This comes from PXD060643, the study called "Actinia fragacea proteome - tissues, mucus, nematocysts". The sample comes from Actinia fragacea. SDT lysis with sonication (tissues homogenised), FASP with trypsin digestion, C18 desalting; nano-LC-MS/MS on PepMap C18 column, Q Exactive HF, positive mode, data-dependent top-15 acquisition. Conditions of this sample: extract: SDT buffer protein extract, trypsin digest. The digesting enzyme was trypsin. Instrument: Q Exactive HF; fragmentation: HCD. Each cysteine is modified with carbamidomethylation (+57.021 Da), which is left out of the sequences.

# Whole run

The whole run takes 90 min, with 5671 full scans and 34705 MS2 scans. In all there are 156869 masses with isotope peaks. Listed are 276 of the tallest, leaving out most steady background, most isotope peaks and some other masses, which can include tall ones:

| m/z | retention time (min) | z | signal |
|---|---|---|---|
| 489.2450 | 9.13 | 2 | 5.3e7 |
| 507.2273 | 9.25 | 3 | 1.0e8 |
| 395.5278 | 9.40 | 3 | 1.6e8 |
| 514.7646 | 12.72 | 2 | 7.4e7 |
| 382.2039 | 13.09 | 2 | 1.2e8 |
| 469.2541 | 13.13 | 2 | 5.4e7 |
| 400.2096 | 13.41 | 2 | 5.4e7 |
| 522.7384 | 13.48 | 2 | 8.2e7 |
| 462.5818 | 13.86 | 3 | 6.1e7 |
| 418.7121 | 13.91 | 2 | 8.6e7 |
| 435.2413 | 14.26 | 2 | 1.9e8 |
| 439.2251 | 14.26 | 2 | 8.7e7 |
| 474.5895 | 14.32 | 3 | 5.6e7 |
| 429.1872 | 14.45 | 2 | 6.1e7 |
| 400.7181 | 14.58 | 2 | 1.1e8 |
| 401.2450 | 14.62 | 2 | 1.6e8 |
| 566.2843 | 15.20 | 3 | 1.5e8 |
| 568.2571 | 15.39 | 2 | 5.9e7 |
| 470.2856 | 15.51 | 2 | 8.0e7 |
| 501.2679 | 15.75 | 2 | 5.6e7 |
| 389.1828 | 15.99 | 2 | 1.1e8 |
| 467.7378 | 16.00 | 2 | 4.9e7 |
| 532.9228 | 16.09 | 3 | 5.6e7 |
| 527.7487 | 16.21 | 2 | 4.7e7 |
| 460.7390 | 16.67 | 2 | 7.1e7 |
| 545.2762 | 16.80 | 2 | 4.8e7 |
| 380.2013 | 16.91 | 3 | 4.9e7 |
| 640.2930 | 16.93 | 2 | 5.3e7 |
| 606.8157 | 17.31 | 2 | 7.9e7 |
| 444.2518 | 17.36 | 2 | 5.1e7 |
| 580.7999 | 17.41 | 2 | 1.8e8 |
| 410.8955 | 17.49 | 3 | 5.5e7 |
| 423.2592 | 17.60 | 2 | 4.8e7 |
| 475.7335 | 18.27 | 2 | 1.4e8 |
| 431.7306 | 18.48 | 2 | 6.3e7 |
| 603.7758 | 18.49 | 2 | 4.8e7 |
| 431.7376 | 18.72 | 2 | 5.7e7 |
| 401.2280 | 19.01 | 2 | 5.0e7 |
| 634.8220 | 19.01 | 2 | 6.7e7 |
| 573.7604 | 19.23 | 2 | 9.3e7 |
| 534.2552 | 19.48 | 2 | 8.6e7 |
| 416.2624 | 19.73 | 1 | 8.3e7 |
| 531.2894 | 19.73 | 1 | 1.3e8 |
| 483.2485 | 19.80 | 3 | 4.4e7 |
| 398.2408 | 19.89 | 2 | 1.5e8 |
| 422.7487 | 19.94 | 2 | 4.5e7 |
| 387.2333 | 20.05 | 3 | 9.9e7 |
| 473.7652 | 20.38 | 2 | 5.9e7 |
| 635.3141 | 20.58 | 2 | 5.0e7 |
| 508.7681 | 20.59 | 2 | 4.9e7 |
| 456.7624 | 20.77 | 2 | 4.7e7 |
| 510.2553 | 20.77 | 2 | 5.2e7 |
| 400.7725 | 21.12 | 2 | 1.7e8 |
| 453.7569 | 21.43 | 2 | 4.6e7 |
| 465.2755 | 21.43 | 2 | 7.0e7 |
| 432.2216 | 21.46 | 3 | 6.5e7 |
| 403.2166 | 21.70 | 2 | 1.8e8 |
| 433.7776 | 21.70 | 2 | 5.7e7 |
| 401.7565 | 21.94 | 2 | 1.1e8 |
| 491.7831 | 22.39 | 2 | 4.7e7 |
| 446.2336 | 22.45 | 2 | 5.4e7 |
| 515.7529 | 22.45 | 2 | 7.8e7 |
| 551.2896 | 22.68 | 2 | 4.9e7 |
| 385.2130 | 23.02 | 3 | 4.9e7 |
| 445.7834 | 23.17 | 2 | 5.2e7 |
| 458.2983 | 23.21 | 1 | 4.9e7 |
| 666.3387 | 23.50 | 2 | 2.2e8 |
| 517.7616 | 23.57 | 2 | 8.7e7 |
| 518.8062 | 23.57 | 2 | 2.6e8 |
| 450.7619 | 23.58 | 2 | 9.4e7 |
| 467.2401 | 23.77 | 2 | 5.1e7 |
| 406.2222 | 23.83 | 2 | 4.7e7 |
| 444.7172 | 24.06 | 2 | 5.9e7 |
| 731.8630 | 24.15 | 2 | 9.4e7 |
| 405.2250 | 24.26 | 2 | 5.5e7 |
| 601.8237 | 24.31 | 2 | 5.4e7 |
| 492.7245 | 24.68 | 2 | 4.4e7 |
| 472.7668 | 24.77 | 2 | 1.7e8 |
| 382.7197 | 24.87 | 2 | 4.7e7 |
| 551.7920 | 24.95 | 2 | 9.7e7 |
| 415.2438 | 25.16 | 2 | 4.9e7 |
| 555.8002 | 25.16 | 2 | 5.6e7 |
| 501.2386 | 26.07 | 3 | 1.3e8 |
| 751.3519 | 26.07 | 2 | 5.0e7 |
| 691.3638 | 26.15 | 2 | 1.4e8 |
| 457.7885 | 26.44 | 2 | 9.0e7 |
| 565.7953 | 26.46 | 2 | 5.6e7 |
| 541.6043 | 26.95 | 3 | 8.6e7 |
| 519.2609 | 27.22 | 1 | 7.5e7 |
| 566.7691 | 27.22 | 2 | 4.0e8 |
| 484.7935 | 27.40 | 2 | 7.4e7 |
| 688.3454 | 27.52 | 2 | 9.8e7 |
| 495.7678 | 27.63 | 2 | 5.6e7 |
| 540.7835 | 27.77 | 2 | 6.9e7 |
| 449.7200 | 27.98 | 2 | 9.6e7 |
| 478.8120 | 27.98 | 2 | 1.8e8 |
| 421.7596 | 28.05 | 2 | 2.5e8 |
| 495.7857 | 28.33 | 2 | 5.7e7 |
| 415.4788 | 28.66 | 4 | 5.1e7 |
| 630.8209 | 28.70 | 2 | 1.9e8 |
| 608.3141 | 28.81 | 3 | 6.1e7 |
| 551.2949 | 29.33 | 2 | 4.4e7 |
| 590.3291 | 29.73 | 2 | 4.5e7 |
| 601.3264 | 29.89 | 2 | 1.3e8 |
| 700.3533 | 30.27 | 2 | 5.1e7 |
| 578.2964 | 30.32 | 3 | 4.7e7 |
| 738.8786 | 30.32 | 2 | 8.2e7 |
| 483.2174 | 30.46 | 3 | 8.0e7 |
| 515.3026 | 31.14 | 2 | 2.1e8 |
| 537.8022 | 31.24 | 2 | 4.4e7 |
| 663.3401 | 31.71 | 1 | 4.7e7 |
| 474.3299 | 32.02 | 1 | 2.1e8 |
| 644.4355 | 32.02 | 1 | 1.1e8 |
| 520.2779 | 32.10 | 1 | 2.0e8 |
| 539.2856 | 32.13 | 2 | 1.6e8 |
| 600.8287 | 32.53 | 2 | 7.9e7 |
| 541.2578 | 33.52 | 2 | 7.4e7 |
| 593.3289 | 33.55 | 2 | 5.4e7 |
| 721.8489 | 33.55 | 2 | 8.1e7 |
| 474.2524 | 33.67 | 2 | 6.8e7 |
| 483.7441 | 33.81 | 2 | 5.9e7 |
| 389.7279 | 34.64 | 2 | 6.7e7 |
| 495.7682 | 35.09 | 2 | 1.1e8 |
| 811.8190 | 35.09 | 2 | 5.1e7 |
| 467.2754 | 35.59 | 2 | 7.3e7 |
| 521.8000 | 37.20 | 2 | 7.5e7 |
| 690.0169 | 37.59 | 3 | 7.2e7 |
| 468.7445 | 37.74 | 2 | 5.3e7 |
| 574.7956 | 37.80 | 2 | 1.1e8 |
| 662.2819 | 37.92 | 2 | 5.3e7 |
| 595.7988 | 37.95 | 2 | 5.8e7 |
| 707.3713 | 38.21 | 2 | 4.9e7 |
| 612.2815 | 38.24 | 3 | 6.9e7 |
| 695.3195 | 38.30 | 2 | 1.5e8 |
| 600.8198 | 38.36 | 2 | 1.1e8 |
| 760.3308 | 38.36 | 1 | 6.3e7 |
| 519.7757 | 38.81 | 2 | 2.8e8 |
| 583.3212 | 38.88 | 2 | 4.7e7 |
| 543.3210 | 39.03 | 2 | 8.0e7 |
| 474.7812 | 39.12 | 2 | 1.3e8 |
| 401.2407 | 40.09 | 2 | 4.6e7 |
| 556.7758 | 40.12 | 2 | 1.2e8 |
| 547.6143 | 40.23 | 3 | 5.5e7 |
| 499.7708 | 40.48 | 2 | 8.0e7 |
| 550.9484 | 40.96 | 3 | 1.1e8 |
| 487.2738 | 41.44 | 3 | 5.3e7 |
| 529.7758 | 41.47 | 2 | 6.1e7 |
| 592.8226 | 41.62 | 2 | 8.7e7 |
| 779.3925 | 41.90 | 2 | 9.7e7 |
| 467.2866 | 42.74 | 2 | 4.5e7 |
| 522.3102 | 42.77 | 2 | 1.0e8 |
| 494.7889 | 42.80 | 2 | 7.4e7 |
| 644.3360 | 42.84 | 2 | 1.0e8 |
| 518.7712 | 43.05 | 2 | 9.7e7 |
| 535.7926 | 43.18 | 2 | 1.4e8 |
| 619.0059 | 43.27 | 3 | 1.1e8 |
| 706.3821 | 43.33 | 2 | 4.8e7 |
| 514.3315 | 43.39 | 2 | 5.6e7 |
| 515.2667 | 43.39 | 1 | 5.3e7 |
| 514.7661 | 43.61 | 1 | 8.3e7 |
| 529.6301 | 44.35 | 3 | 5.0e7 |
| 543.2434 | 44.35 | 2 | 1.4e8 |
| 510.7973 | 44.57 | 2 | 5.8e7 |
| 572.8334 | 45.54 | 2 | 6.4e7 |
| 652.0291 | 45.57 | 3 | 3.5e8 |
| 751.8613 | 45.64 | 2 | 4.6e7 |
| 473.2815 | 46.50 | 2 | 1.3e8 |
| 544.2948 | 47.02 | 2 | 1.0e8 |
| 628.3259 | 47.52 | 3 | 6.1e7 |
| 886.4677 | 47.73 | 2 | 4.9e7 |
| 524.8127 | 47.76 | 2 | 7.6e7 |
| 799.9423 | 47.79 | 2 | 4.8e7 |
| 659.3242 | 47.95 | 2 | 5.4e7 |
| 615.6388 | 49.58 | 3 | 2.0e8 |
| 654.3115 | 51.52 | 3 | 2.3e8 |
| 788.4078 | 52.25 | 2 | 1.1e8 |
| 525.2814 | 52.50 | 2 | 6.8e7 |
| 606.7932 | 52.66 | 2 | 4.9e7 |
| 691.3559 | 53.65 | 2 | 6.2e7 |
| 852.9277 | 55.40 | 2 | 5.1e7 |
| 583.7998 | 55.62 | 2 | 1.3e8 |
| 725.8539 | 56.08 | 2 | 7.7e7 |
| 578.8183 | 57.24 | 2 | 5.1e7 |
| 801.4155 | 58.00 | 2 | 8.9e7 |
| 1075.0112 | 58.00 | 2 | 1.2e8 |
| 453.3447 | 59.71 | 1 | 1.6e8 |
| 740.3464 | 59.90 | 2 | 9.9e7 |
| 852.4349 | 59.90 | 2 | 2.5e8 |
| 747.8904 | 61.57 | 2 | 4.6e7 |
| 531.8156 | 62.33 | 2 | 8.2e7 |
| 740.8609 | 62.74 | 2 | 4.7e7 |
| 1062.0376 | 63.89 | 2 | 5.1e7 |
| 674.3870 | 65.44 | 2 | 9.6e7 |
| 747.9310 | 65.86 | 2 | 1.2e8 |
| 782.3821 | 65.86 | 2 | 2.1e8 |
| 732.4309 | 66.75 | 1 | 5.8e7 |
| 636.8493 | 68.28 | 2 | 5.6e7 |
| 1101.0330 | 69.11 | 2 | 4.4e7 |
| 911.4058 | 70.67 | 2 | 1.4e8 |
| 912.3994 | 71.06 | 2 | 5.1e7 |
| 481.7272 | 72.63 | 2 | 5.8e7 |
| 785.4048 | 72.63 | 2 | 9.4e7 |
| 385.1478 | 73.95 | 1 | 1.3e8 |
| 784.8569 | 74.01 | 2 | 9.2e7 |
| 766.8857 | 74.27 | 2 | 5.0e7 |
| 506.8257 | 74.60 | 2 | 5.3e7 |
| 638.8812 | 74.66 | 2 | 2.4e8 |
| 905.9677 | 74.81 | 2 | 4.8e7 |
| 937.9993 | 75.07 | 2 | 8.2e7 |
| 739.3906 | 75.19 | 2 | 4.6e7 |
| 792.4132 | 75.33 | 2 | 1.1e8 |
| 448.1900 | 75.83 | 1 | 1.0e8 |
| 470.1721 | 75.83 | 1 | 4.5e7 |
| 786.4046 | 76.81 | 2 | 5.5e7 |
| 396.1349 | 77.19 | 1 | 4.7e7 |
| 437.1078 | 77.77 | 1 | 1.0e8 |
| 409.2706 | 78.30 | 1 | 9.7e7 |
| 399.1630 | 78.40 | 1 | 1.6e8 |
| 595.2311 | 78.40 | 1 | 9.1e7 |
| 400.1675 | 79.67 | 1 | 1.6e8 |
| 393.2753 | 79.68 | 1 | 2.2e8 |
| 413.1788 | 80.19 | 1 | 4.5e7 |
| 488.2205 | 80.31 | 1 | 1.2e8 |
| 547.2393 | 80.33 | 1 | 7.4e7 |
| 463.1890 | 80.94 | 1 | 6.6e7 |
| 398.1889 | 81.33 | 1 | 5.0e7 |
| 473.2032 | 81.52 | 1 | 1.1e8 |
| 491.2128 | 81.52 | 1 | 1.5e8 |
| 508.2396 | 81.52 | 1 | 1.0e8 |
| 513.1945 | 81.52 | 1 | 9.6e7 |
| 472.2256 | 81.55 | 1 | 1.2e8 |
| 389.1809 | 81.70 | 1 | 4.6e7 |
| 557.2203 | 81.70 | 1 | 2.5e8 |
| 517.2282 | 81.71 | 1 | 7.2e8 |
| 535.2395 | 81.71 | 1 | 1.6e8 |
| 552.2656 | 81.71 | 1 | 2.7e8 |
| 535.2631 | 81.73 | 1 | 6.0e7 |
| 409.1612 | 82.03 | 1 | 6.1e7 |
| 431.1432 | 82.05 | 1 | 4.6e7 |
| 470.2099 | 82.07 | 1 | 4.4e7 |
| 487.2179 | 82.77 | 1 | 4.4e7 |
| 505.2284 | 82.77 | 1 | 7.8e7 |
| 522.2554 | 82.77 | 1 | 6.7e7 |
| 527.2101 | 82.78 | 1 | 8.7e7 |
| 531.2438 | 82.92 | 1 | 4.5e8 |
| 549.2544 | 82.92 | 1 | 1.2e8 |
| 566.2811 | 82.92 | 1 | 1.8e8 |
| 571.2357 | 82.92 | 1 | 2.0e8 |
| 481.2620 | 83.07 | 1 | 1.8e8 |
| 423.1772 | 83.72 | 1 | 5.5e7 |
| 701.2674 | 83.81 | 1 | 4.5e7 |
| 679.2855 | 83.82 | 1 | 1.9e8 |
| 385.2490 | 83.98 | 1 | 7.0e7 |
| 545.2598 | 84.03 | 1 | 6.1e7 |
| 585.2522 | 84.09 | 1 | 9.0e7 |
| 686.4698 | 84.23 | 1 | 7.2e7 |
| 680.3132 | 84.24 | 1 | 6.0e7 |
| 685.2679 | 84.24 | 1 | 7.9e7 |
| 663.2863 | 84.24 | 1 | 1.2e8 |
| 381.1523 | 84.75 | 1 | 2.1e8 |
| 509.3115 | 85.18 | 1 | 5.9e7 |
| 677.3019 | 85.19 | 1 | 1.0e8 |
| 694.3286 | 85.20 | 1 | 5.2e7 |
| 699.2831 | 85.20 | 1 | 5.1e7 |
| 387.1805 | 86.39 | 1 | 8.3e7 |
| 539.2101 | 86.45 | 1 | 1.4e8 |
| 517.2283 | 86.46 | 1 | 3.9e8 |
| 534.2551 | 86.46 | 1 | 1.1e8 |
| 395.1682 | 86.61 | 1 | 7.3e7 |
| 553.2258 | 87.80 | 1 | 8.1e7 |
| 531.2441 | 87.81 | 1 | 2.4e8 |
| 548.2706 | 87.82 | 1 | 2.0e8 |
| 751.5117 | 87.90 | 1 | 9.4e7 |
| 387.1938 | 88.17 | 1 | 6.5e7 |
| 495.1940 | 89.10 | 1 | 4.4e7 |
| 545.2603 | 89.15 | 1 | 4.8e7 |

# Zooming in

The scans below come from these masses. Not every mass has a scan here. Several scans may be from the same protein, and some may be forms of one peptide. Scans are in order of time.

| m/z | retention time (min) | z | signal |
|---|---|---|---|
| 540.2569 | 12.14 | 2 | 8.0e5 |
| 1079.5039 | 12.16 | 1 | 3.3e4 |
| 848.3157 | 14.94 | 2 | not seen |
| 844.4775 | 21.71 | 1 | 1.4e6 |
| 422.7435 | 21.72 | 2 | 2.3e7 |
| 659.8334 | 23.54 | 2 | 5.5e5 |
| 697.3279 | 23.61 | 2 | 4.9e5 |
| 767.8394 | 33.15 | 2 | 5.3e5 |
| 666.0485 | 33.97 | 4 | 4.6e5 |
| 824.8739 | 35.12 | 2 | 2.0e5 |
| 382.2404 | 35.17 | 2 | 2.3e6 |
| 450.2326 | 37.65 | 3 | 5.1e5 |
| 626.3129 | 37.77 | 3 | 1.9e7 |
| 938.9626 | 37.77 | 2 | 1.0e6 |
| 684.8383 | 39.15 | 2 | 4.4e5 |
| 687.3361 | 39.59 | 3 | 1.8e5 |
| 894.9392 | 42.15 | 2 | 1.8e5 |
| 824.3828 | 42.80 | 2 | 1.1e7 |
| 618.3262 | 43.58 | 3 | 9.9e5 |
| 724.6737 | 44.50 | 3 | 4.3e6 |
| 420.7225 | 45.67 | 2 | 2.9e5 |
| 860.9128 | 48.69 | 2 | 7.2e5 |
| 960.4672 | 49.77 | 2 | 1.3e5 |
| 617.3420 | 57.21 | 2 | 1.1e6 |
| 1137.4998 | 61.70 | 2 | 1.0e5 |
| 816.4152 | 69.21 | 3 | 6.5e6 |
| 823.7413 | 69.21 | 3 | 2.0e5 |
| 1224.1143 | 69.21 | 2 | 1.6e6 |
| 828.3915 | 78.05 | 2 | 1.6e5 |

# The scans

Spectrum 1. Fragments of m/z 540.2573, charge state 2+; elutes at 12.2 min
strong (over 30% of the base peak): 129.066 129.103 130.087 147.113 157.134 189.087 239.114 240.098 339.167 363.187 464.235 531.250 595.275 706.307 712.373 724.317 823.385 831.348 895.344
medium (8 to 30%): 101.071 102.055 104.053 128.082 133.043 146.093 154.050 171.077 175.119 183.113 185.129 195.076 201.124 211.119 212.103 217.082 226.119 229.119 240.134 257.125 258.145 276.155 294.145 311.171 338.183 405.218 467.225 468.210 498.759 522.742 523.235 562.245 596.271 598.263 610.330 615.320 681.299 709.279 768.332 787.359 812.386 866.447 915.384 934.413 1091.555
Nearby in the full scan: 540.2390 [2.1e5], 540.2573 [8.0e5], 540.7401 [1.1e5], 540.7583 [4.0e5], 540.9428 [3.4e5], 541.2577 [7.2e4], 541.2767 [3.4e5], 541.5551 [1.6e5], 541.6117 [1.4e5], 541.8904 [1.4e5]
Explained peaks:
  147.11 y1 +K
  276.16 y2 +E
  363.19 y3 +S
  464.24 y4 +T
  595.28 y5 +M
  724.32 y6 +E
  823.39 y7 +V
  257.13 b2 +QQ
  129.10 y1-H2O
  130.09 y1-NH3
  258.15 y2-H2O
  706.31 y6-H2O
  934.41 y8-NH3
  239.11 b2-H2O
  240.10 b2-NH3
  338.18 b3-H2O
  339.17 b3-NH3
  467.23 b4-H2O
  468.21 b4-NH3
  598.26 b5-H2O
  915.38 b8-H2O
  101.07 a1
  531.25 parent-H2O++
  171.08 int. TS-H2O
  189.09 int. TS
  201.12 int. VE-CO
  229.12 int. VE
  102.06 E immonium
  104.05 M immonium
Interpretation: QQVEMTSEK
Confidence: 0.99
Apparently also in the isolation window: SEGQKPQGPPGTAGGPR [z=3] - y1 175.12, b2 217.08, y7 615.32, y8 712.37, b8 812.39, y10 866.45, y12 1091.56

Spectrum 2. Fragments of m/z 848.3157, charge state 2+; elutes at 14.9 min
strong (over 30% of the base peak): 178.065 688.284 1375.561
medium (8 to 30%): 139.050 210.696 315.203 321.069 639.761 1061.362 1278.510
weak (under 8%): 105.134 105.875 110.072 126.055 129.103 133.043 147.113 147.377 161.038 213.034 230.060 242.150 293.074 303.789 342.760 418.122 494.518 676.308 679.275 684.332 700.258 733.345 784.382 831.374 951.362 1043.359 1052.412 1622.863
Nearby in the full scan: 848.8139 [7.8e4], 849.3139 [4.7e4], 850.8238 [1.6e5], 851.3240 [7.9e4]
Explained peaks:
  147.11 y1 +K
  315.20 y3 +PA
  676.31 y6 +CSN
  951.36 y8 +CD
  1052.41 y9 +T
  1278.51 y11 +PE
  639.76 y11++
  1375.56 y12 +P
  688.28 y12++
  321.07 b2 +CC
  418.12 b3 +P
  129.10 y1-H2O
  679.28 y12-H2O++
  133.04 a1
  293.07 a2
  700.26 int. PPETCD
Interpretation: CCPPETCDCSNPAK
Confidence: 0.99

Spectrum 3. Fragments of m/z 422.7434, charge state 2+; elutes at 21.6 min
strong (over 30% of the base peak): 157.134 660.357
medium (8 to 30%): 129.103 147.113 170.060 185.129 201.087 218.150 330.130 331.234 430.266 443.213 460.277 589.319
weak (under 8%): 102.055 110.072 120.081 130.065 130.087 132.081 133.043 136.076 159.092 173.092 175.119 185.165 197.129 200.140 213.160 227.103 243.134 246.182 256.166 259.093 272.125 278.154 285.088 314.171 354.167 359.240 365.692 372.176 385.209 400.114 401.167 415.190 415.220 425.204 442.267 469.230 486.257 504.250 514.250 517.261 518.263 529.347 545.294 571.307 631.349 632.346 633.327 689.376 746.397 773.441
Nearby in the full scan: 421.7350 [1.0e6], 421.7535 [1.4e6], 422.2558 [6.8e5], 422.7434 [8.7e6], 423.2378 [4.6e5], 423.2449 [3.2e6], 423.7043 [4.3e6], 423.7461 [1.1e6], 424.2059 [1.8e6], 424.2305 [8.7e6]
Explained peaks:
  147.11 y1 +K
  218.15 y2 +A
  331.23 y3 +L
  460.28 y4 +E
  589.32 y5 +E
  660.36 y6 +A
  773.44 y7 +I
  185.13 b2 +AI
  256.17 b3 +A
  385.21 b4 +E
  514.25 b5 +E
  129.10 y1-H2O
  130.09 y1-NH3
  200.14 y2-H2O
  442.27 y4-H2O
  571.31 y5-H2O
  157.13 a2
  486.26 a5
  173.09 int. AE-CO
  201.09 int. AE
  243.13 int. EL
  259.09 int. EE
  314.17 int. IAE
  330.13 int. AEE
  354.17 int. EEL-H2O
  372.18 int. EEL
  443.21 int. IAEE
  102.06 E immonium
Interpretation: AIAEELAK
Confidence: 0.99

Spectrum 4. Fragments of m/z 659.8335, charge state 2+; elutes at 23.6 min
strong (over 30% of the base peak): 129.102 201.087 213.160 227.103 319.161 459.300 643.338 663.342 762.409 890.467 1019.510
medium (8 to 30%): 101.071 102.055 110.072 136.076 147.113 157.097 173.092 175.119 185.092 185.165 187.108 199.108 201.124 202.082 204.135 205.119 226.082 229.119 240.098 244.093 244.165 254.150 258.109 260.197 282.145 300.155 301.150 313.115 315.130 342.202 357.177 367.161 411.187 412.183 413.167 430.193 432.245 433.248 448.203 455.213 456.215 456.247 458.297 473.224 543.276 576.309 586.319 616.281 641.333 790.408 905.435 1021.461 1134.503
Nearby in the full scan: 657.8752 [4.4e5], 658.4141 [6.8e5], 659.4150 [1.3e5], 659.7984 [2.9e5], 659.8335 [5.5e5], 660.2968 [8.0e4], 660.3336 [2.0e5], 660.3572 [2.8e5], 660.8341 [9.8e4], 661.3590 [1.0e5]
Explained peaks:
  175.12 y1 +R
  576.31 y5
  663.34 y6 +S
  762.41 y7 +V
  890.47 y8 +Q
  1019.51 y9 +E
  201.09 b2 +EA
  300.16 b3 +V
  282.15 b3-H2O
  411.19 b4-H2O
  102.06 a1
  173.09 a2
  357.18 int. VEQ
  456.25 int. VEQV
  101.07 Q immonium
Interpretation: EAVEQVSSSNLR
Confidence: 0.99

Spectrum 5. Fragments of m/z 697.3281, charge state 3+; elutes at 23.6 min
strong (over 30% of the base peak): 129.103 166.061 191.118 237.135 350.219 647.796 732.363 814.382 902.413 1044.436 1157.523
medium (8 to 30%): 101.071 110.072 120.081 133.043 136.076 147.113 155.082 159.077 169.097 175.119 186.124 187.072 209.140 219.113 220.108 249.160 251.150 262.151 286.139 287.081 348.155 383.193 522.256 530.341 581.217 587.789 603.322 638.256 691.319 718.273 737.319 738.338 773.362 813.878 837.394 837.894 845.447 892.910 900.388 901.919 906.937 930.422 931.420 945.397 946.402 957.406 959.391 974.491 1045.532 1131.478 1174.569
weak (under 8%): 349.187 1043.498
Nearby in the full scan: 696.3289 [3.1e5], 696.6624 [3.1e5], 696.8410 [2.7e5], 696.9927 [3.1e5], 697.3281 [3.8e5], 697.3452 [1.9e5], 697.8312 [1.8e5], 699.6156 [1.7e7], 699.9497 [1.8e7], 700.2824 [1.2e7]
Explained peaks:
  147.11 y1 +K
  581.22 y5
  718.27 y6 +H
  930.42 b8
  1043.50 b9 +L
  522.26 b9++
  129.10 y1-H2O
  101.07 Q immonium
  110.07 H immonium
  133.04 C(cam) immonium
  931.42 b8 13C
Interpretation: RGLNQSCNLVN[+0.9840]LHGCGCK as its M+2 isotope
Confidence: 0.50
Runners-up: RGLNQSCNLVNLHGCGCK as its M+3 isotope (0.30)

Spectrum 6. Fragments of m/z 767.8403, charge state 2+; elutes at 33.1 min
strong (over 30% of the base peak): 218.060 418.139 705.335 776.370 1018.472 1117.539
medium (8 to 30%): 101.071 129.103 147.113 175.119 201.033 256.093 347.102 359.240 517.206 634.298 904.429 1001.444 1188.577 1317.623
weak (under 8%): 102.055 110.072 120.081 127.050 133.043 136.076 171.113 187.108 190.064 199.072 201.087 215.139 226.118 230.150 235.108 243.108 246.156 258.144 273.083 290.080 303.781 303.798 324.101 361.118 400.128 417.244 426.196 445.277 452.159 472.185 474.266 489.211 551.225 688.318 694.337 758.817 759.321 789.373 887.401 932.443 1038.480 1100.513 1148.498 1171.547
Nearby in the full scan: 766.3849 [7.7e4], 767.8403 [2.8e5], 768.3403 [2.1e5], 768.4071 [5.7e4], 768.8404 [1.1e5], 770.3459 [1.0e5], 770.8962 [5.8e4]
Explained peaks:
  175.12 y1 +R
  246.16 y2 +A
  359.24 y3 +L
  474.27 y4 +D
  634.30 y5 +C
  705.34 y6 +A
  776.37 y7 +A
  904.43 y8 +Q
  1018.47 y9 +N
  1117.54 y10 +V
  1188.58 y11 +A
  1317.62 y12 +E
  218.06 b2 +GC
  347.10 b3 +E
  418.14 b4 +A
  517.21 b5 +V
  887.40 y8-NH3
  1001.44 y9-NH3
  1100.51 y10-NH3
  1171.55 y11-NH3
  400.13 b4-H2O
  190.06 a2
  489.21 a5
  171.11 int. AV
  201.09 int. EA
  243.11 int. NQ
  290.08 int. CE
  361.12 int. CEA
  101.07 Q immonium
  102.06 E immonium
  133.04 C(cam) immonium
Interpretation: GCEAVNQAACDLAR
Confidence: 0.99

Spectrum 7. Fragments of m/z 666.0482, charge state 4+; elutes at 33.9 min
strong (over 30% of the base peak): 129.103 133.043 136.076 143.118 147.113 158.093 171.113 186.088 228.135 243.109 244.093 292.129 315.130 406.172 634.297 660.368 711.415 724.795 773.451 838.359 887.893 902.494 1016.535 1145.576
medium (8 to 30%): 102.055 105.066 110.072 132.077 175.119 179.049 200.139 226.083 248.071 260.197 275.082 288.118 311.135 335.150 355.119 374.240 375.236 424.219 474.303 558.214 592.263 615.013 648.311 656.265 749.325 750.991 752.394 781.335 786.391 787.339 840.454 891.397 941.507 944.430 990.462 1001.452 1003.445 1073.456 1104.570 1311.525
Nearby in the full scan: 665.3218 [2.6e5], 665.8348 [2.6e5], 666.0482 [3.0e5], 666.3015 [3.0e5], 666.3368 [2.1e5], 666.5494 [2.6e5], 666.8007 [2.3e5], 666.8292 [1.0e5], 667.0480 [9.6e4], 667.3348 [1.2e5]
Explained peaks:
  175.12 y1 +R
  335.15 y2 +C
  634.30 y5 +GLE
  749.33 y6 +D
  1311.53 y11
  656.27 y11++
  724.80 y12++ +H
  781.34 y13++ +L
  838.36 y14++ +N
  887.89 y15++ +V
  592.26 y15+++
  944.43 y16++ +L
  1001.45 y17++ +N
  171.11 b2 +GL
  158.09 y1-NH3
  143.12 a2
  275.08 int. GCG
  355.12 int. HGC
  102.06 E immonium
  110.07 H immonium
  133.04 C(cam) immonium
Interpretation: GLNQSCNLVNLHGCGCKDGLECR
Confidence: 0.99

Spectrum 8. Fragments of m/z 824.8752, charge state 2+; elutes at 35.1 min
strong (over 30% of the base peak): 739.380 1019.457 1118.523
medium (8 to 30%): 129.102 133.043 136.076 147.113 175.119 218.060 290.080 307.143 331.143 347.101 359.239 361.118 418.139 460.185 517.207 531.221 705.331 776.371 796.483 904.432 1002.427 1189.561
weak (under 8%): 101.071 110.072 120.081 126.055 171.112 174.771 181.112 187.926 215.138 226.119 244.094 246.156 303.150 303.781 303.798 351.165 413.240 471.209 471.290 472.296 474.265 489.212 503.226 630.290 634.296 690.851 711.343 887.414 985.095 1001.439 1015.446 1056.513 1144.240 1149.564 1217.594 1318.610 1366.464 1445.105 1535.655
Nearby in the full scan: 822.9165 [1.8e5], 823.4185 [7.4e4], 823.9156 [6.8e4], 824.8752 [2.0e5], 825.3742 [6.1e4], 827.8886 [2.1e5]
Relative to scan 6, this peptide measures about 114.07 Da heavier. Shared peaks include that scan's y1, y2, y3, y4, y5, y6, y7 and y8.
Explained peaks:
  175.12 y1 +R
  246.16 y2 +A
  359.24 y3 +L
  474.27 y4 +D
  634.30 y5 +C
  705.33 y6 +A
  776.37 y7 +A
  904.43 y8 +Q
  1019.46 y9 +N[+0.9840]
  1118.52 y10 +V
  1189.56 y11 +A
  1318.61 y12 +E
  1535.66 y14 +GC
  171.11 b2 +IG
  331.14 b3 +C
  460.19 b4 +E
  531.22 b5 +A
  630.29 b6 +V
  1015.45 b10
  1001.44 y9-H2O
  1002.43 y9-NH3
  303.15 a3
  503.23 a5
  218.06 int. GC
  244.09 int. N[+0.9840]Q
  290.08 int. CE
  347.10 int. GCE
  361.12 int. CEA
  418.14 int. GCEA
  101.07 Q immonium
  133.04 C(cam) immonium
Interpretation: IGCEAVN[+0.9840]QAACDLAR
Confidence: 0.99

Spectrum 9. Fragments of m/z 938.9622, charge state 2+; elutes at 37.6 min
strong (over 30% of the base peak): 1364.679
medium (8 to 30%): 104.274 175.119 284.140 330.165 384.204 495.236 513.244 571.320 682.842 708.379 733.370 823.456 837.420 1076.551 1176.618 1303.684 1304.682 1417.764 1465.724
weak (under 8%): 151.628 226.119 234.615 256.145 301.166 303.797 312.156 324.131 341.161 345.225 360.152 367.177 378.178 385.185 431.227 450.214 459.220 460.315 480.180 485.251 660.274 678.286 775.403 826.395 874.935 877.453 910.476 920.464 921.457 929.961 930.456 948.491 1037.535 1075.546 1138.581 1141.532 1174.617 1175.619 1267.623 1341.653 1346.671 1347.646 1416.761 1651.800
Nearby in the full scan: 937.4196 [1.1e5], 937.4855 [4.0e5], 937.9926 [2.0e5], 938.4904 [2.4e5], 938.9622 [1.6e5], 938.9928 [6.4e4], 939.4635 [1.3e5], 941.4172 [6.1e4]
Explained peaks:
  175.12 y1 +R
  345.23 y3 +AV
  571.32 y5 +PE
  708.38 y6 +H
  837.42 y7 +E
  1037.54 y9 +TV
  1138.58 y10 +T
  1267.62 y11 +E
  1364.68 y12 +P
  682.84 y12++
  1465.72 y13 +T
  733.37 y13++
  1651.80 y14 +W
  826.40 y14++
  874.94 y15++ +P
  226.12 b3 +AGP
  513.24 b5 +WT
  1346.67 y12-H2O
  1347.65 y12-NH3
  495.24 b5-H2O
  485.25 a5
  929.96 parent-H2O++
  930.46 parent-NH3++
  256.15 int. PW-CO
  284.14 int. PW
  312.16 int. TVE-H2O
  330.17 int. TVE
  341.16 int. GPW
  367.18 int. PWT-H2O
  385.19 int. PWT
Interpretation: AGPWTPETTVEHPEAVR
Confidence: 0.99

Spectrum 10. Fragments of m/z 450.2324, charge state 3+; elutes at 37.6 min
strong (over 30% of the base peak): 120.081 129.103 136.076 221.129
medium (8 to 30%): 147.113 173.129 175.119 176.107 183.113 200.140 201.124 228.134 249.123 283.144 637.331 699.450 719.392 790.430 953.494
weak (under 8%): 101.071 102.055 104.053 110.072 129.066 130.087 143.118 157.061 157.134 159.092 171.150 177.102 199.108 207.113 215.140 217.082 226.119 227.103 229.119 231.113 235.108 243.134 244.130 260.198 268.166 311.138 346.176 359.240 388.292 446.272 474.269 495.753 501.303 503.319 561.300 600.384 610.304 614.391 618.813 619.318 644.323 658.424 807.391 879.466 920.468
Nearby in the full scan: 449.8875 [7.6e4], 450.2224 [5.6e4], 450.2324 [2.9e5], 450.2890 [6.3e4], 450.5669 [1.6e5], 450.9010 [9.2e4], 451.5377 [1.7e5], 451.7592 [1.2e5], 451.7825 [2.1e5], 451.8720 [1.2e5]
Explained peaks:
  147.11 y1 +K
  260.20 y2 +L
  388.29 y3 +K
  503.32 y4 +D
  719.39 y6 +SE
  790.43 y7 +A
  953.49 y8 +Y
  249.12 b2 +FT
  129.10 y1-H2O
  130.09 y1-NH3
  231.11 b2-H2O
  221.13 a2
  207.11 int. YA-CO
  217.08 int. SE
  235.11 int. YA
  244.13 int. DK
  283.14 int. FY-CO
  311.14 int. FY
  102.06 E immonium
  120.08 F immonium
  136.08 Y immonium
Interpretation: FTFYASEDKLK
Confidence: 0.99

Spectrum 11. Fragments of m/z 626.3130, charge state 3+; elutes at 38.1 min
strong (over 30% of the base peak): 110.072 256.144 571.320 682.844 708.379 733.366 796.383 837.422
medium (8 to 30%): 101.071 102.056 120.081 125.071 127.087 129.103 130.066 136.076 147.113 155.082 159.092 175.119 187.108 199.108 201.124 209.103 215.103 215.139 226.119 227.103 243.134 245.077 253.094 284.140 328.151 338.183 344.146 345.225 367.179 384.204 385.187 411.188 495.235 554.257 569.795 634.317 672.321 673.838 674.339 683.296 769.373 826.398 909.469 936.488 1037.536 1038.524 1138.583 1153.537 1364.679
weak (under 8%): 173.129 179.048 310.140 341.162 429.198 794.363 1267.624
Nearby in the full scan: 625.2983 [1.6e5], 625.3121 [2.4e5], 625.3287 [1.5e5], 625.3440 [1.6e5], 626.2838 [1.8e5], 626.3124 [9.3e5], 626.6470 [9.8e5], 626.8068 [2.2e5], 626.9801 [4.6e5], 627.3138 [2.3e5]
Same neutral mass as scan 9, at another charge and at about the same time. Recurring here: that scan's y7, y9, y10, y11, y12, y12++, y13++ and y14++.
Explained peaks:
  175.12 y1 +R
  345.23 y3 +AV
  571.32 y5 +PE
  708.38 y6 +H
  837.42 y7 +E
  936.49 y8 +V
  1037.54 y9 +T
  1138.58 y10 +T
  569.80 y10++
  1267.62 y11 +E
  634.32 y11++
  1364.68 y12 +P
  682.84 y12++
  733.37 y13++ +T
  826.40 y14++ +W
  226.12 b3 +AGP
  673.84 y12-H2O++
  495.24 b5-H2O
  101.07 a2
  127.09 int. GP-CO
  155.08 int. GP
  173.13 int. TV-CO
  199.11 int. TP
  201.12 int. TV
  227.10 int. PE
  256.14 int. PW-CO
  284.14 int. PW
  310.14 int. TPE-H2O
  328.15 int. TPE
  341.16 int. GPW
  367.18 int. PWT-H2O
  385.19 int. PWT
  429.20 int. TPET
  102.06 E immonium
  110.07 H immonium
  159.09 W immonium
  674.34 y12-H2O++ 13C
Interpretation: AGPWTPETTVEHPEAVR
Confidence: 0.99

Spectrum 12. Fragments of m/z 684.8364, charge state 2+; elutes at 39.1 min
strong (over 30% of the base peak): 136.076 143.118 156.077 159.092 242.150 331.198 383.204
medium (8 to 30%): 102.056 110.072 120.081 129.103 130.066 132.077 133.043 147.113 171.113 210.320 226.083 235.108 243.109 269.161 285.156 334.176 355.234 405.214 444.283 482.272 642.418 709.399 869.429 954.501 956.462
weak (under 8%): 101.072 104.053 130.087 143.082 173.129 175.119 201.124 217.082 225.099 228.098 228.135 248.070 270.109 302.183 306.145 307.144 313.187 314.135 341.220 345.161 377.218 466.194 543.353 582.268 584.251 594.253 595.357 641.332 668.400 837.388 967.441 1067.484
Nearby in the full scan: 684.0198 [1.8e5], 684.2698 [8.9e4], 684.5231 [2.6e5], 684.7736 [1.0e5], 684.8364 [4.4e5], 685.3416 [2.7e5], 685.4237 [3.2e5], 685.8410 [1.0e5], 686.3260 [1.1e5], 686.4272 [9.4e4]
Explained peaks:
  156.08 y1 +H
  269.16 y2 +L
  383.20 y3 +N
  482.27 y4 +V
  595.36 y5 +L
  709.40 y6 +N
  869.43 y7 +C
  956.46 y8 +S
  171.11 b2 +GL
  285.16 b3 +N
  143.12 a2
  101.07 Q immonium
  110.07 H immonium
  133.04 C(cam) immonium
Interpretation: GLNQSCNLVNLH
Confidence: 0.99

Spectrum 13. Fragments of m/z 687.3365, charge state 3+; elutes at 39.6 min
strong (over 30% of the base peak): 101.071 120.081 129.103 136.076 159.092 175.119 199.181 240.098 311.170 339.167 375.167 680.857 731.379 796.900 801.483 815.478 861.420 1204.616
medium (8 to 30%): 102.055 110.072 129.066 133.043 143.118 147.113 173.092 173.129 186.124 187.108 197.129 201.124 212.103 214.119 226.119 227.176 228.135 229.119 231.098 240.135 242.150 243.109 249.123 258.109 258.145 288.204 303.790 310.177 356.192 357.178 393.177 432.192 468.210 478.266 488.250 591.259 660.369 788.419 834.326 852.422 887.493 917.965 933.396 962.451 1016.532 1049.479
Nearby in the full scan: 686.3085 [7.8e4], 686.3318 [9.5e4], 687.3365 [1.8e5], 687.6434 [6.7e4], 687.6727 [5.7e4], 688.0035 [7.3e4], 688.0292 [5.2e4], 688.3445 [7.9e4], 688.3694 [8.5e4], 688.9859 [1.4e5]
Explained peaks:
  175.12 y1 +R
  660.37 y5
  788.42 y6 +Q
  887.49 y7 +V
  1016.53 y8 +E
  680.86 y11++ +SEK
  731.38 y12++ +T
  796.90 y13++ +M
  861.42 y14++ +E
  240.10 b2 +[-17.0265]-QQ
  339.17 b3 +V
  468.21 b4 +E
  852.42 y14-H2O++
  212.10 a2
  311.17 a3
  357.18 int. QVE
  101.07 Q immonium
  102.06 E immonium
Interpretation: [-17.0265]-QQVEMTSEKEVQELKDR
Confidence: 0.99

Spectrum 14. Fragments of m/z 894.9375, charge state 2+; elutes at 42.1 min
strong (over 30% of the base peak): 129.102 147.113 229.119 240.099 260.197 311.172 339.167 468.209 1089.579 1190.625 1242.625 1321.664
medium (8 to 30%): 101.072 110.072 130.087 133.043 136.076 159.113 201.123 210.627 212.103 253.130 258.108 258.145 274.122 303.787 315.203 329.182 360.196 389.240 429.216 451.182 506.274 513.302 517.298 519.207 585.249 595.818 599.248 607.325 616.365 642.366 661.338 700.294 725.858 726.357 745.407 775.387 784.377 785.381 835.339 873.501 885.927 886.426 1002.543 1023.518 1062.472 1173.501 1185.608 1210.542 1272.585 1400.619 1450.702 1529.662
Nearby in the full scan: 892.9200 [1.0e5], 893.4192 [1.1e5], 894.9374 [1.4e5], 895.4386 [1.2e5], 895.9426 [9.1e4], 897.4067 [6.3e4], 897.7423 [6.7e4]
Against scan 13, this peptide measures about 271.13 Da lighter. Recurring here: scan 13's b2, b3 and b4. Shifted by that mass, divided by the ion's charge: that scan's y5 to 389.24 (y3 here), y6 to 517.30 (y4 here), y7 to 616.37 (y5 here), y8 to 745.41 (y6 here), y12++ to 595.82 (y10++ here).
Explained peaks:
  147.11 y1 +K
  260.20 y2 +L
  389.24 y3 +E
  517.30 y4 +Q
  616.37 y5 +V
  745.41 y6 +E
  873.50 y7 +K
  1002.54 y8 +E
  1089.58 y9 +S
  1190.63 y10 +T
  595.82 y10++
  1321.66 y11 +M
  661.34 y11++
  1450.70 y12 +E
  725.86 y12++
  775.39 y13++ +V
  240.10 b2 +[-17.0265]-QQ
  339.17 b3 +V
  468.21 b4 +E
  599.25 b5 +M
  700.29 b6 +T
  1173.50 b10
  1272.59 b11 +V
  1400.62 b12 +Q
  1529.66 b13 +E
  129.10 y1-H2O
  130.09 y1-NH3
  451.18 b4-NH3
  212.10 a2
  311.17 a3
  885.93 parent-H2O++
  886.43 parent-NH3++
  201.12 int. VE-CO
  229.12 int. VE
  258.11 int. QE
  258.15 int. EK
  101.07 Q immonium
  726.36 y12++ 13C
Interpretation: [-17.0265]-QQVEMTSEKEVQELK
Confidence: 0.99

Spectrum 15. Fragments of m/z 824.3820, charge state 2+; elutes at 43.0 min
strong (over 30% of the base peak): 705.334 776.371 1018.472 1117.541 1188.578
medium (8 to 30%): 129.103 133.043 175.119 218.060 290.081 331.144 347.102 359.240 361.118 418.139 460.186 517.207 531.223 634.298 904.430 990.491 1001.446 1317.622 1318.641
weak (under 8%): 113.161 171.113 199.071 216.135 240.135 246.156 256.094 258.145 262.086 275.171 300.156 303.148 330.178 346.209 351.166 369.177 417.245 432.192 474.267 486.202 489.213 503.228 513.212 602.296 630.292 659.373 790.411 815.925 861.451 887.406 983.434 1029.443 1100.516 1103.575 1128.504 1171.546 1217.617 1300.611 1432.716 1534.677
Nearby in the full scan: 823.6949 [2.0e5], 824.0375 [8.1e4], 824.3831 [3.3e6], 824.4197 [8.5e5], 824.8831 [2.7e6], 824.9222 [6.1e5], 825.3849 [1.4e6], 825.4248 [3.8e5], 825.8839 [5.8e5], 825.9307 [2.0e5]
Relative to scan 8, this peptide measures about 0.99 Da lighter. Recurring here: that scan's y1, y2, y3, y4, y5, y6, y7 and y8. Moved by the same mass: scan 8's y9 to 1018.47, y10 to 1117.54, y11 to 1188.58, y12 to 1317.62, y14 to 1534.68.
Explained peaks:
  175.12 y1 +R
  246.16 y2 +A
  359.24 y3 +L
  474.27 y4 +D
  634.30 y5 +C
  705.33 y6 +A
  776.37 y7 +A
  904.43 y8 +Q
  1018.47 y9 +N
  1117.54 y10 +V
  1188.58 y11 +A
  1317.62 y12 +E
  1534.68 y14 +GC
  171.11 b2 +IG
  331.14 b3 +C
  460.19 b4 +E
  531.22 b5 +A
  630.29 b6 +V
  887.41 y8-NH3
  1001.45 y9-NH3
  1100.52 y10-NH3
  1171.55 y11-NH3
  513.21 b5-H2O
  303.15 a3
  432.19 a4
  503.23 a5
  602.30 a6
  218.06 int. GC
  262.09 int. CE-CO
  290.08 int. CE
  300.16 int. EAV
  347.10 int. GCE
  361.12 int. CEA
  418.14 int. GCEA
  133.04 C(cam) immonium
Interpretation: IGCEAVNQAACDLAR
Confidence: 0.99

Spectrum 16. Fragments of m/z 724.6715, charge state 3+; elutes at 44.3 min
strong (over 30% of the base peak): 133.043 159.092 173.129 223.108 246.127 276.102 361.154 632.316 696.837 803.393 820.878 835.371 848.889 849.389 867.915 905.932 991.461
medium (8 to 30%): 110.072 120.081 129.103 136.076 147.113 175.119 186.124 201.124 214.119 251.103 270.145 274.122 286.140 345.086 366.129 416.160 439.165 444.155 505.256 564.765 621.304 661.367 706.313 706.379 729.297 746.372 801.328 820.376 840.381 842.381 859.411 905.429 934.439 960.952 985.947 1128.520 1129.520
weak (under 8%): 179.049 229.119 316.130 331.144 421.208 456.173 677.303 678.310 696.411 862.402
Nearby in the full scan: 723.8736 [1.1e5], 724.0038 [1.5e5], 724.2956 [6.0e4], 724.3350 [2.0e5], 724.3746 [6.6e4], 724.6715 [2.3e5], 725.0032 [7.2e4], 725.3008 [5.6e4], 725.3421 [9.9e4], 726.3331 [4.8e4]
Explained peaks:
  175.12 y1 +R
  505.26 y5
  632.32 y12++
  696.84 y13++ +E
  746.37 y14++ +V
  803.39 y15++ +N
  867.92 y16++ +E
  960.95 y17++ +W
  251.10 b2 +SY
  223.11 a2
  286.14 int. PTS
  331.14 int. AGAM
  136.08 Y immonium
  159.09 W immonium
Interpretation: SYWENVEPTSGRPYAGAMR as its M+1 isotope
Confidence: 0.90

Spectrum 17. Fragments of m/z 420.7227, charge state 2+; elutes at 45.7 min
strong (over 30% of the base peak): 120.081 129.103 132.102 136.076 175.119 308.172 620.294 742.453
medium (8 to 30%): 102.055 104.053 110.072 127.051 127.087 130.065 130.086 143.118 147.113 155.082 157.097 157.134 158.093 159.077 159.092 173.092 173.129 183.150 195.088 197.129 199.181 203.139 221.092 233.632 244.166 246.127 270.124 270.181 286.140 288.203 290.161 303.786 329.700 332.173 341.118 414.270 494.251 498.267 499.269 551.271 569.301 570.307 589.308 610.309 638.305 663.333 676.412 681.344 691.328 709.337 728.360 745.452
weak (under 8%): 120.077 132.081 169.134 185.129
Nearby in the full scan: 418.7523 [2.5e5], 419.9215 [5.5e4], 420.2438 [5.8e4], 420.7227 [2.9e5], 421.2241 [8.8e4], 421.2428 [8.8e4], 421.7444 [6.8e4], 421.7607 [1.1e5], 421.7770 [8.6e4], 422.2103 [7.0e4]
Explained peaks:
  132.10 y1 +L
  203.14 y2 +A
  195.09 b2 +HG
  308.17 b3 +L
  494.25 b4 +W
  551.27 b5 +G
  638.31 b6 +S
  709.34 b7 +A
  185.13 y2-H2O
  290.16 b3-H2O
  620.29 b6-H2O
  691.33 b7-H2O
  610.31 a6
  681.34 a7
  110.07 H immonium
  159.09 W immonium
Interpretation: HGLWGSAL
Confidence: 0.99

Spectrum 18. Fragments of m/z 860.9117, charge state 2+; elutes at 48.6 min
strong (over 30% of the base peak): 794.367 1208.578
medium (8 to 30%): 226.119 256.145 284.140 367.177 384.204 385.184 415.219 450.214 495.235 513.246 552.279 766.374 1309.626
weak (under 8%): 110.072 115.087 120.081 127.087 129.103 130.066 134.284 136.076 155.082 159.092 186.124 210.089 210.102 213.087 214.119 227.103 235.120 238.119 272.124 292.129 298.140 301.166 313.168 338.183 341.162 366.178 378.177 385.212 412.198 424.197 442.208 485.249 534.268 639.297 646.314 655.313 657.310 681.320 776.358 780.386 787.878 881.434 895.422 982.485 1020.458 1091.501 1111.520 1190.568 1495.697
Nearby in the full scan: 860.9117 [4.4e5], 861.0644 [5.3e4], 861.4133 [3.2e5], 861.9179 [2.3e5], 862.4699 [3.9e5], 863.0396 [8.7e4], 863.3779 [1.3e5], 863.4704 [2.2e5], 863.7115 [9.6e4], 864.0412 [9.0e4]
Against scan 9, this peptide measures about 156.10 Da lighter. The peaks in common include that scan's b3 and b5. Moved by the same mass: that scan's y5 to 415.22 (y4 here), y6 to 552.28 (y5 here), y7 to 681.32 (y6 here), y9 to 881.43 (y8 here), y10 to 982.49 (y9 here).
Explained peaks:
  415.22 y4
  552.28 y5 +H
  681.32 y6 +E
  780.39 y7 +V
  881.43 y8 +T
  982.49 y9 +T
  1111.52 y10 +E
  1208.58 y11 +P
  1309.63 y12 +T
  655.31 y12++
  1495.70 y13 +W
  226.12 b3 +AGP
  412.20 b4 +W
  513.25 b5 +T
  534.27 y5-H2O
  1190.57 y11-H2O
  646.31 y12-H2O++
  787.88 y14-H2O++
  495.24 b5-H2O
  384.20 a4
  485.25 a5
  127.09 int. GP-CO
  155.08 int. GP
  227.10 int. PE
  235.12 int. HP
  256.15 int. PW-CO
  284.14 int. PW
  298.14 int. PEA
  341.16 int. GPW
  366.18 int. VEH
  367.18 int. PWT-H2O
  385.18 int. PWT
  442.21 int. GPWT
  657.31 int. PETTVE
  110.07 H immonium
  159.09 W immonium
Interpretation: AGPWTPETTVEHPEAV
Confidence: 0.99

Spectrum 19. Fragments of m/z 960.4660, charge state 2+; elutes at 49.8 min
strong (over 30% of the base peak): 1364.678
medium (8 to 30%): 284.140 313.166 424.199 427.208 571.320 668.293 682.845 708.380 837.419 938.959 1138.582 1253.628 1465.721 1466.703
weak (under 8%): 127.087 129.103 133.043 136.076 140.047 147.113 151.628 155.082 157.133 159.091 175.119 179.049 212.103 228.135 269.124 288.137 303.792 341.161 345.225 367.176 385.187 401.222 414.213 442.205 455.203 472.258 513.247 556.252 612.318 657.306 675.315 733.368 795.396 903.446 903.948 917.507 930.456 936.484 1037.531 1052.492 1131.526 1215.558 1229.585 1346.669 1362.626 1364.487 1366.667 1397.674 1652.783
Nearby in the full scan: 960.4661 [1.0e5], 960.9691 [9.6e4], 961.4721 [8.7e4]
Relative to scan 11, this peptide measures about 43.00 Da heavier. The peaks in common include scan 11's y6, y7, y8, y9, y10, y12, y12++ and y13++. Moved by the same mass: that scan's b3 to 269.12.
Explained peaks:
  175.12 y1 +R
  345.23 y3 +AV
  571.32 y5 +PE
  708.38 y6 +H
  837.42 y7 +E
  936.48 y8 +V
  1037.53 y9 +T
  1138.58 y10 +T
  1364.68 y12 +PE
  682.85 y12++
  1465.72 y13 +T
  733.37 y13++
  903.45 y16++ +GPW
  269.12 b3 +[+43.0058]-AGP
  455.20 b4 +W
  556.25 b5 +T
  675.32 b12++
  1346.67 y12-H2O
  427.21 a4
  127.09 int. GP-CO
  155.08 int. GP
  284.14 int. PW
  288.14 int. WT
  341.16 int. GPW
  367.18 int. PWT-H2O
  385.19 int. PWT
  442.21 int. GPWT
  657.31 int. PETTVE
  159.09 W immonium
  903.95 y16++ 13C
Interpretation: [+43.0058]-AGPWTPETTVEHPEAVR
Confidence: 0.85

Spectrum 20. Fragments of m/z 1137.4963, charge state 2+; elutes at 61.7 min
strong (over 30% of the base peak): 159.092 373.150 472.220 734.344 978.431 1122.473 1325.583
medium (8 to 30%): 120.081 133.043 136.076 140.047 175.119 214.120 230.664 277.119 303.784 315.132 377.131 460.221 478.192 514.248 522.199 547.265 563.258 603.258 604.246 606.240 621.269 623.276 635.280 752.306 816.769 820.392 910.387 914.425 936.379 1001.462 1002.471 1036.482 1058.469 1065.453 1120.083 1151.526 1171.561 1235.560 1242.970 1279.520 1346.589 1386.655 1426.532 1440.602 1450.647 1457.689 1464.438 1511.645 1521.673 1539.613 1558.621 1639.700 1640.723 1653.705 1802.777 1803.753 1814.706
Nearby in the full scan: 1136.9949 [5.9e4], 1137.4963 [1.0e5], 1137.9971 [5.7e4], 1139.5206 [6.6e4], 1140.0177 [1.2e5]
Explained peaks:
  175.12 y1 +R
  623.28 y5
  1325.58 y13
  1440.60 y14 +D
  1511.65 y15 +A
  1639.70 y17 +GA
  1802.78 y18 +Y
  373.15 b3 +DAW
  472.22 b4 +V
  635.28 b5 +Y
  315.13 int. GAAD
  136.08 Y immonium
  159.09 W immonium
Interpretation: DAWVYGAADPSSGTAAMMETSR
Confidence: 0.90

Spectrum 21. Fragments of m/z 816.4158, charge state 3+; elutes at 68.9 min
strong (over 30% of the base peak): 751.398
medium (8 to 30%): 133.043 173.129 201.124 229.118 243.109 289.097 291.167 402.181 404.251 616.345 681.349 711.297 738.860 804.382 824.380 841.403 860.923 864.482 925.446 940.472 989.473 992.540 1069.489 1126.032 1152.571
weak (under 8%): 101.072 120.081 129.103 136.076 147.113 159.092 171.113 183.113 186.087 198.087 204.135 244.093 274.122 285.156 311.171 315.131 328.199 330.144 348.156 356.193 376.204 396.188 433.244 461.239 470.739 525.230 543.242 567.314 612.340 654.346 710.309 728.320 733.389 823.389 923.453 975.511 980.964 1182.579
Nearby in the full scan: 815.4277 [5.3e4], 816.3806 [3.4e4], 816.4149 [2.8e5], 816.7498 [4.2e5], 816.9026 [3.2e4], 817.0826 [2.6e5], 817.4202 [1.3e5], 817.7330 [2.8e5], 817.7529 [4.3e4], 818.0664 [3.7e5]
Explained peaks:
  147.11 y1 +K
  204.14 y2 +G
  291.17 y3 +S
  404.25 y4 +L
  567.31 y5 +Y
  654.35 y6 +S
  751.40 y7 +P
  376.20 y7++
  864.48 y8 +I
  992.54 y9 +Q
  1152.57 y10 +C
  229.12 b2 +EV
  543.24 b5 +ANE
  728.32 b8 +GGA
  841.40 b9 +L
  940.47 b10 +V
  1182.58 b13 +AGN
  129.10 y1-H2O
  733.39 y7-H2O
  975.51 y9-NH3
  681.35 y12-H2O++
  396.19 b4-H2O
  525.23 b5-H2O
  710.31 b8-H2O
  711.30 b8-NH3
  823.39 b9-H2O
  824.38 b9-NH3
  923.45 b10-NH3
  201.12 a2
  171.11 int. VA
  186.09 int. AN
  243.11 int. AGN
  244.09 int. NE
  274.12 int. IC
  285.16 int. VAN
  289.10 int. CQ
  315.13 int. ANE
  330.14 int. PSY-H2O
  348.16 int. PSY
  356.19 int. AGNI
  402.18 int. ICQ
  461.24 int. IPSY
  101.07 Q immonium
  133.04 C(cam) immonium
  136.08 Y immonium
Interpretation: EVANEGGALVAGNICQIPSYLSGK
Confidence: 0.99

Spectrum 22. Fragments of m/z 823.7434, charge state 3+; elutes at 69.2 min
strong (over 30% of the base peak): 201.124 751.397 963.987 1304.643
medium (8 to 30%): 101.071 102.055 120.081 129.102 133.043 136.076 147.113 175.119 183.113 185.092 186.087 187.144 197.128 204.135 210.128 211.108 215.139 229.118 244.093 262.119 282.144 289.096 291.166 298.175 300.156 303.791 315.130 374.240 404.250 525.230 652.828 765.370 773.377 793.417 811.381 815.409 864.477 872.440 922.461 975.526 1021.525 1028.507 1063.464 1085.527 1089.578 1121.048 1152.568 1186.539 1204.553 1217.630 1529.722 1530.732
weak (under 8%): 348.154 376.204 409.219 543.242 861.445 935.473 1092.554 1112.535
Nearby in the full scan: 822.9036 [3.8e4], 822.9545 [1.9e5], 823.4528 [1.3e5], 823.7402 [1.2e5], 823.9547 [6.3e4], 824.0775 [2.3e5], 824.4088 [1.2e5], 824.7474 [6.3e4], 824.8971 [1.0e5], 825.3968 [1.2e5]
Explained peaks: nothing assigned
Interpretation: unknown

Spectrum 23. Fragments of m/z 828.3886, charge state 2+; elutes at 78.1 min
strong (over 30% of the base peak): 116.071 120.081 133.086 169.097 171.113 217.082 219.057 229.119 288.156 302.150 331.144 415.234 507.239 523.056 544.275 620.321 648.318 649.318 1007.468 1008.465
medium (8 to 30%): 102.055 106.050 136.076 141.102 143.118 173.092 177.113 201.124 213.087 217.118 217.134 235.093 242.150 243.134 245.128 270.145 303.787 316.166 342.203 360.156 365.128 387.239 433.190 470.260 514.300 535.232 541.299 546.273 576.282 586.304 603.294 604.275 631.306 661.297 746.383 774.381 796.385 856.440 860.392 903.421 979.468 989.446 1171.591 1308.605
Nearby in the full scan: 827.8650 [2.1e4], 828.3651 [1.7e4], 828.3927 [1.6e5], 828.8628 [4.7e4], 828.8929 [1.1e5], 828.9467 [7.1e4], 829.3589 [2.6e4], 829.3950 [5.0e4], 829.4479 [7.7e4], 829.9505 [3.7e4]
Explained peaks:
  106.05 y1 +S
  235.09 y2 +E
  649.32 y6
  796.39 y7 +F
  1008.47 y9 +PD
  171.11 b2 +LG
  535.23 b5 +FCG
  648.32 b6 +L
  860.39 b8 +PD
  1007.47 b9 +F
  1308.61 b12 +PFG
  217.08 y2-H2O
  631.31 y6-H2O
  989.45 b9-H2O
  143.12 a2
  507.24 a5
  620.32 a6
  979.47 a9
  302.15 int. PFG
  331.14 int. CGL
  360.16 int. PDF
  365.13 int. GFC
  415.23 int. PFGL
  544.28 int. PFGLE
  604.28 int. PDFPF
  661.30 int. PDFPFG
  102.06 E immonium
  120.08 F immonium
Interpretation: LGFCGLPDFPFGLES
Confidence: 0.90

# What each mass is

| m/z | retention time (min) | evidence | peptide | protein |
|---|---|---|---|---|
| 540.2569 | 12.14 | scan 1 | QQVEMTSEK | Betaine--homocysteine S-methyltransferase 1-like isoform X1 (A0A6P8I1E8) |
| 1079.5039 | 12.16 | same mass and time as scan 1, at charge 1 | QQVEMTSEK | Betaine--homocysteine S-methyltransferase 1-like isoform X1 (A0A6P8I1E8) |
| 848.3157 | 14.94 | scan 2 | CCPPETCDCSNPAK | Neurogenic locus notch homolog protein 1-like (A0A6P8IF13) |
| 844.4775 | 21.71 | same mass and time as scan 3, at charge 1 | AIAEELAK | Betaine--homocysteine S-methyltransferase 1-like isoform X1 (A0A6P8I1E8) |
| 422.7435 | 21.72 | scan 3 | AIAEELAK | Betaine--homocysteine S-methyltransferase 1-like isoform X1 (A0A6P8I1E8) |
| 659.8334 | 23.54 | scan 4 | EAVEQVSSSNLR | glutamate carboxypeptidase II (A0A6P8HAW0) |
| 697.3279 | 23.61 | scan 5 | RGLNQSCNLVN[+0.9840]LHGCGCK as its M+2 isotope (uncertain) | Uncharacterized protein LOC116296196 (A0A6P8HXH3), if the peptide is right |
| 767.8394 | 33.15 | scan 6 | GCEAVNQAACDLAR | Betaine--homocysteine S-methyltransferase 1-like isoform X1 (A0A6P8I1E8) |
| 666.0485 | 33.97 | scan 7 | GLNQSCNLVNLHGCGCKDGLECR | Uncharacterized protein LOC116296196 (A0A6P8HXH3) |
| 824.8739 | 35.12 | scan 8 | IGCEAVN[+0.9840]QAACDLAR | Betaine--homocysteine S-methyltransferase 1-like isoform X1 (A0A6P8I1E8) |
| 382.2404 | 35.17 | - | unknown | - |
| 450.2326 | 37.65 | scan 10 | FTFYASEDKLK | Betaine--homocysteine S-methyltransferase 1-like isoform X1 (A0A6P8I1E8) |
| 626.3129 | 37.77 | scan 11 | AGPWTPETTVEHPEAVR | Betaine--homocysteine S-methyltransferase 1-like isoform X1 (A0A6P8I1E8) |
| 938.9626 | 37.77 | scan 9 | AGPWTPETTVEHPEAVR | Betaine--homocysteine S-methyltransferase 1-like isoform X1 (A0A6P8I1E8) |
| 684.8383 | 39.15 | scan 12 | GLNQSCNLVNLH | Uncharacterized protein LOC116296196 (A0A6P8HXH3) |
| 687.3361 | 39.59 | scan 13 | [-17.0265]-QQVEMTSEKEVQELKDR | Betaine--homocysteine S-methyltransferase 1-like isoform X1 (A0A6P8I1E8) |
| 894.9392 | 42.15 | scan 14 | [-17.0265]-QQVEMTSEKEVQELK | Betaine--homocysteine S-methyltransferase 1-like isoform X1 (A0A6P8I1E8) |
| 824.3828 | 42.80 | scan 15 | IGCEAVNQAACDLAR | Betaine--homocysteine S-methyltransferase 1-like isoform X1 (A0A6P8I1E8) |
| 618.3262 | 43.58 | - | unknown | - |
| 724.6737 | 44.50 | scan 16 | SYWENVEPTSGRPYAGAMR as its M+1 isotope | Betaine--homocysteine S-methyltransferase 1-like isoform X1 (A0A6P8I1E8) |
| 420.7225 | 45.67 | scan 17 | HGLWGSAL | Betaine--homocysteine S-methyltransferase 1-like isoform X1 (A0A6P8I1E8) |
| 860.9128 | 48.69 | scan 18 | AGPWTPETTVEHPEAV | Betaine--homocysteine S-methyltransferase 1-like isoform X1 (A0A6P8I1E8) |
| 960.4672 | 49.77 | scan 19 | [+43.0058]-AGPWTPETTVEHPEAVR | Betaine--homocysteine S-methyltransferase 1-like isoform X1 (A0A6P8I1E8) |
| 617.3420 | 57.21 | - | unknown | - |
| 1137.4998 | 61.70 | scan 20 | DAWVYGAADPSSGTAAMMETSR | glutamate carboxypeptidase II (A0A6P8HAW0) |
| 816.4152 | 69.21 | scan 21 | EVANEGGALVAGNICQIPSYLSGK | Betaine--homocysteine S-methyltransferase 1-like isoform X1 (A0A6P8I1E8) |
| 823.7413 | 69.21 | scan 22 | unknown | - |
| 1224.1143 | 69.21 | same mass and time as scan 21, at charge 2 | EVANEGGALVAGNICQIPSYLSGK | Betaine--homocysteine S-methyltransferase 1-like isoform X1 (A0A6P8I1E8) |
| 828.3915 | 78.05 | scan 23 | LGFCGLPDFPFGLES | Betaine--homocysteine S-methyltransferase 1-like isoform X1 (A0A6P8I1E8) |

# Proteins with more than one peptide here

- Scans 1, 3, 6, 8, 9, 10, 11, 13, 14, 15, 16, 17, 18, 19, 21 and 23: 13 peptides of Betaine--homocysteine S-methyltransferase 1-like isoform X1 (LOC116297504, A0A6P8I1E8, Actinia tenebrosa). These scans cover residues 35-51, 68-78, 87-125, 256-270, 306-313, 325-332, 347-365 and 382-398 of its 408 residues.
- Scans 4 and 20: 2 peptides of glutamate carboxypeptidase II (LOC116289455, A0A6P8HAW0, Actinia tenebrosa). These scans cover residues 63-74 and 379-400 of its 737 residues.
- Scans 7 and 12: 2 peptides of Uncharacterized protein LOC116296196 (LOC116296196, A0A6P8HXH3, Actinia tenebrosa). These scans cover residues 57-79 of its 101 residues. Scan 5 may belong here too.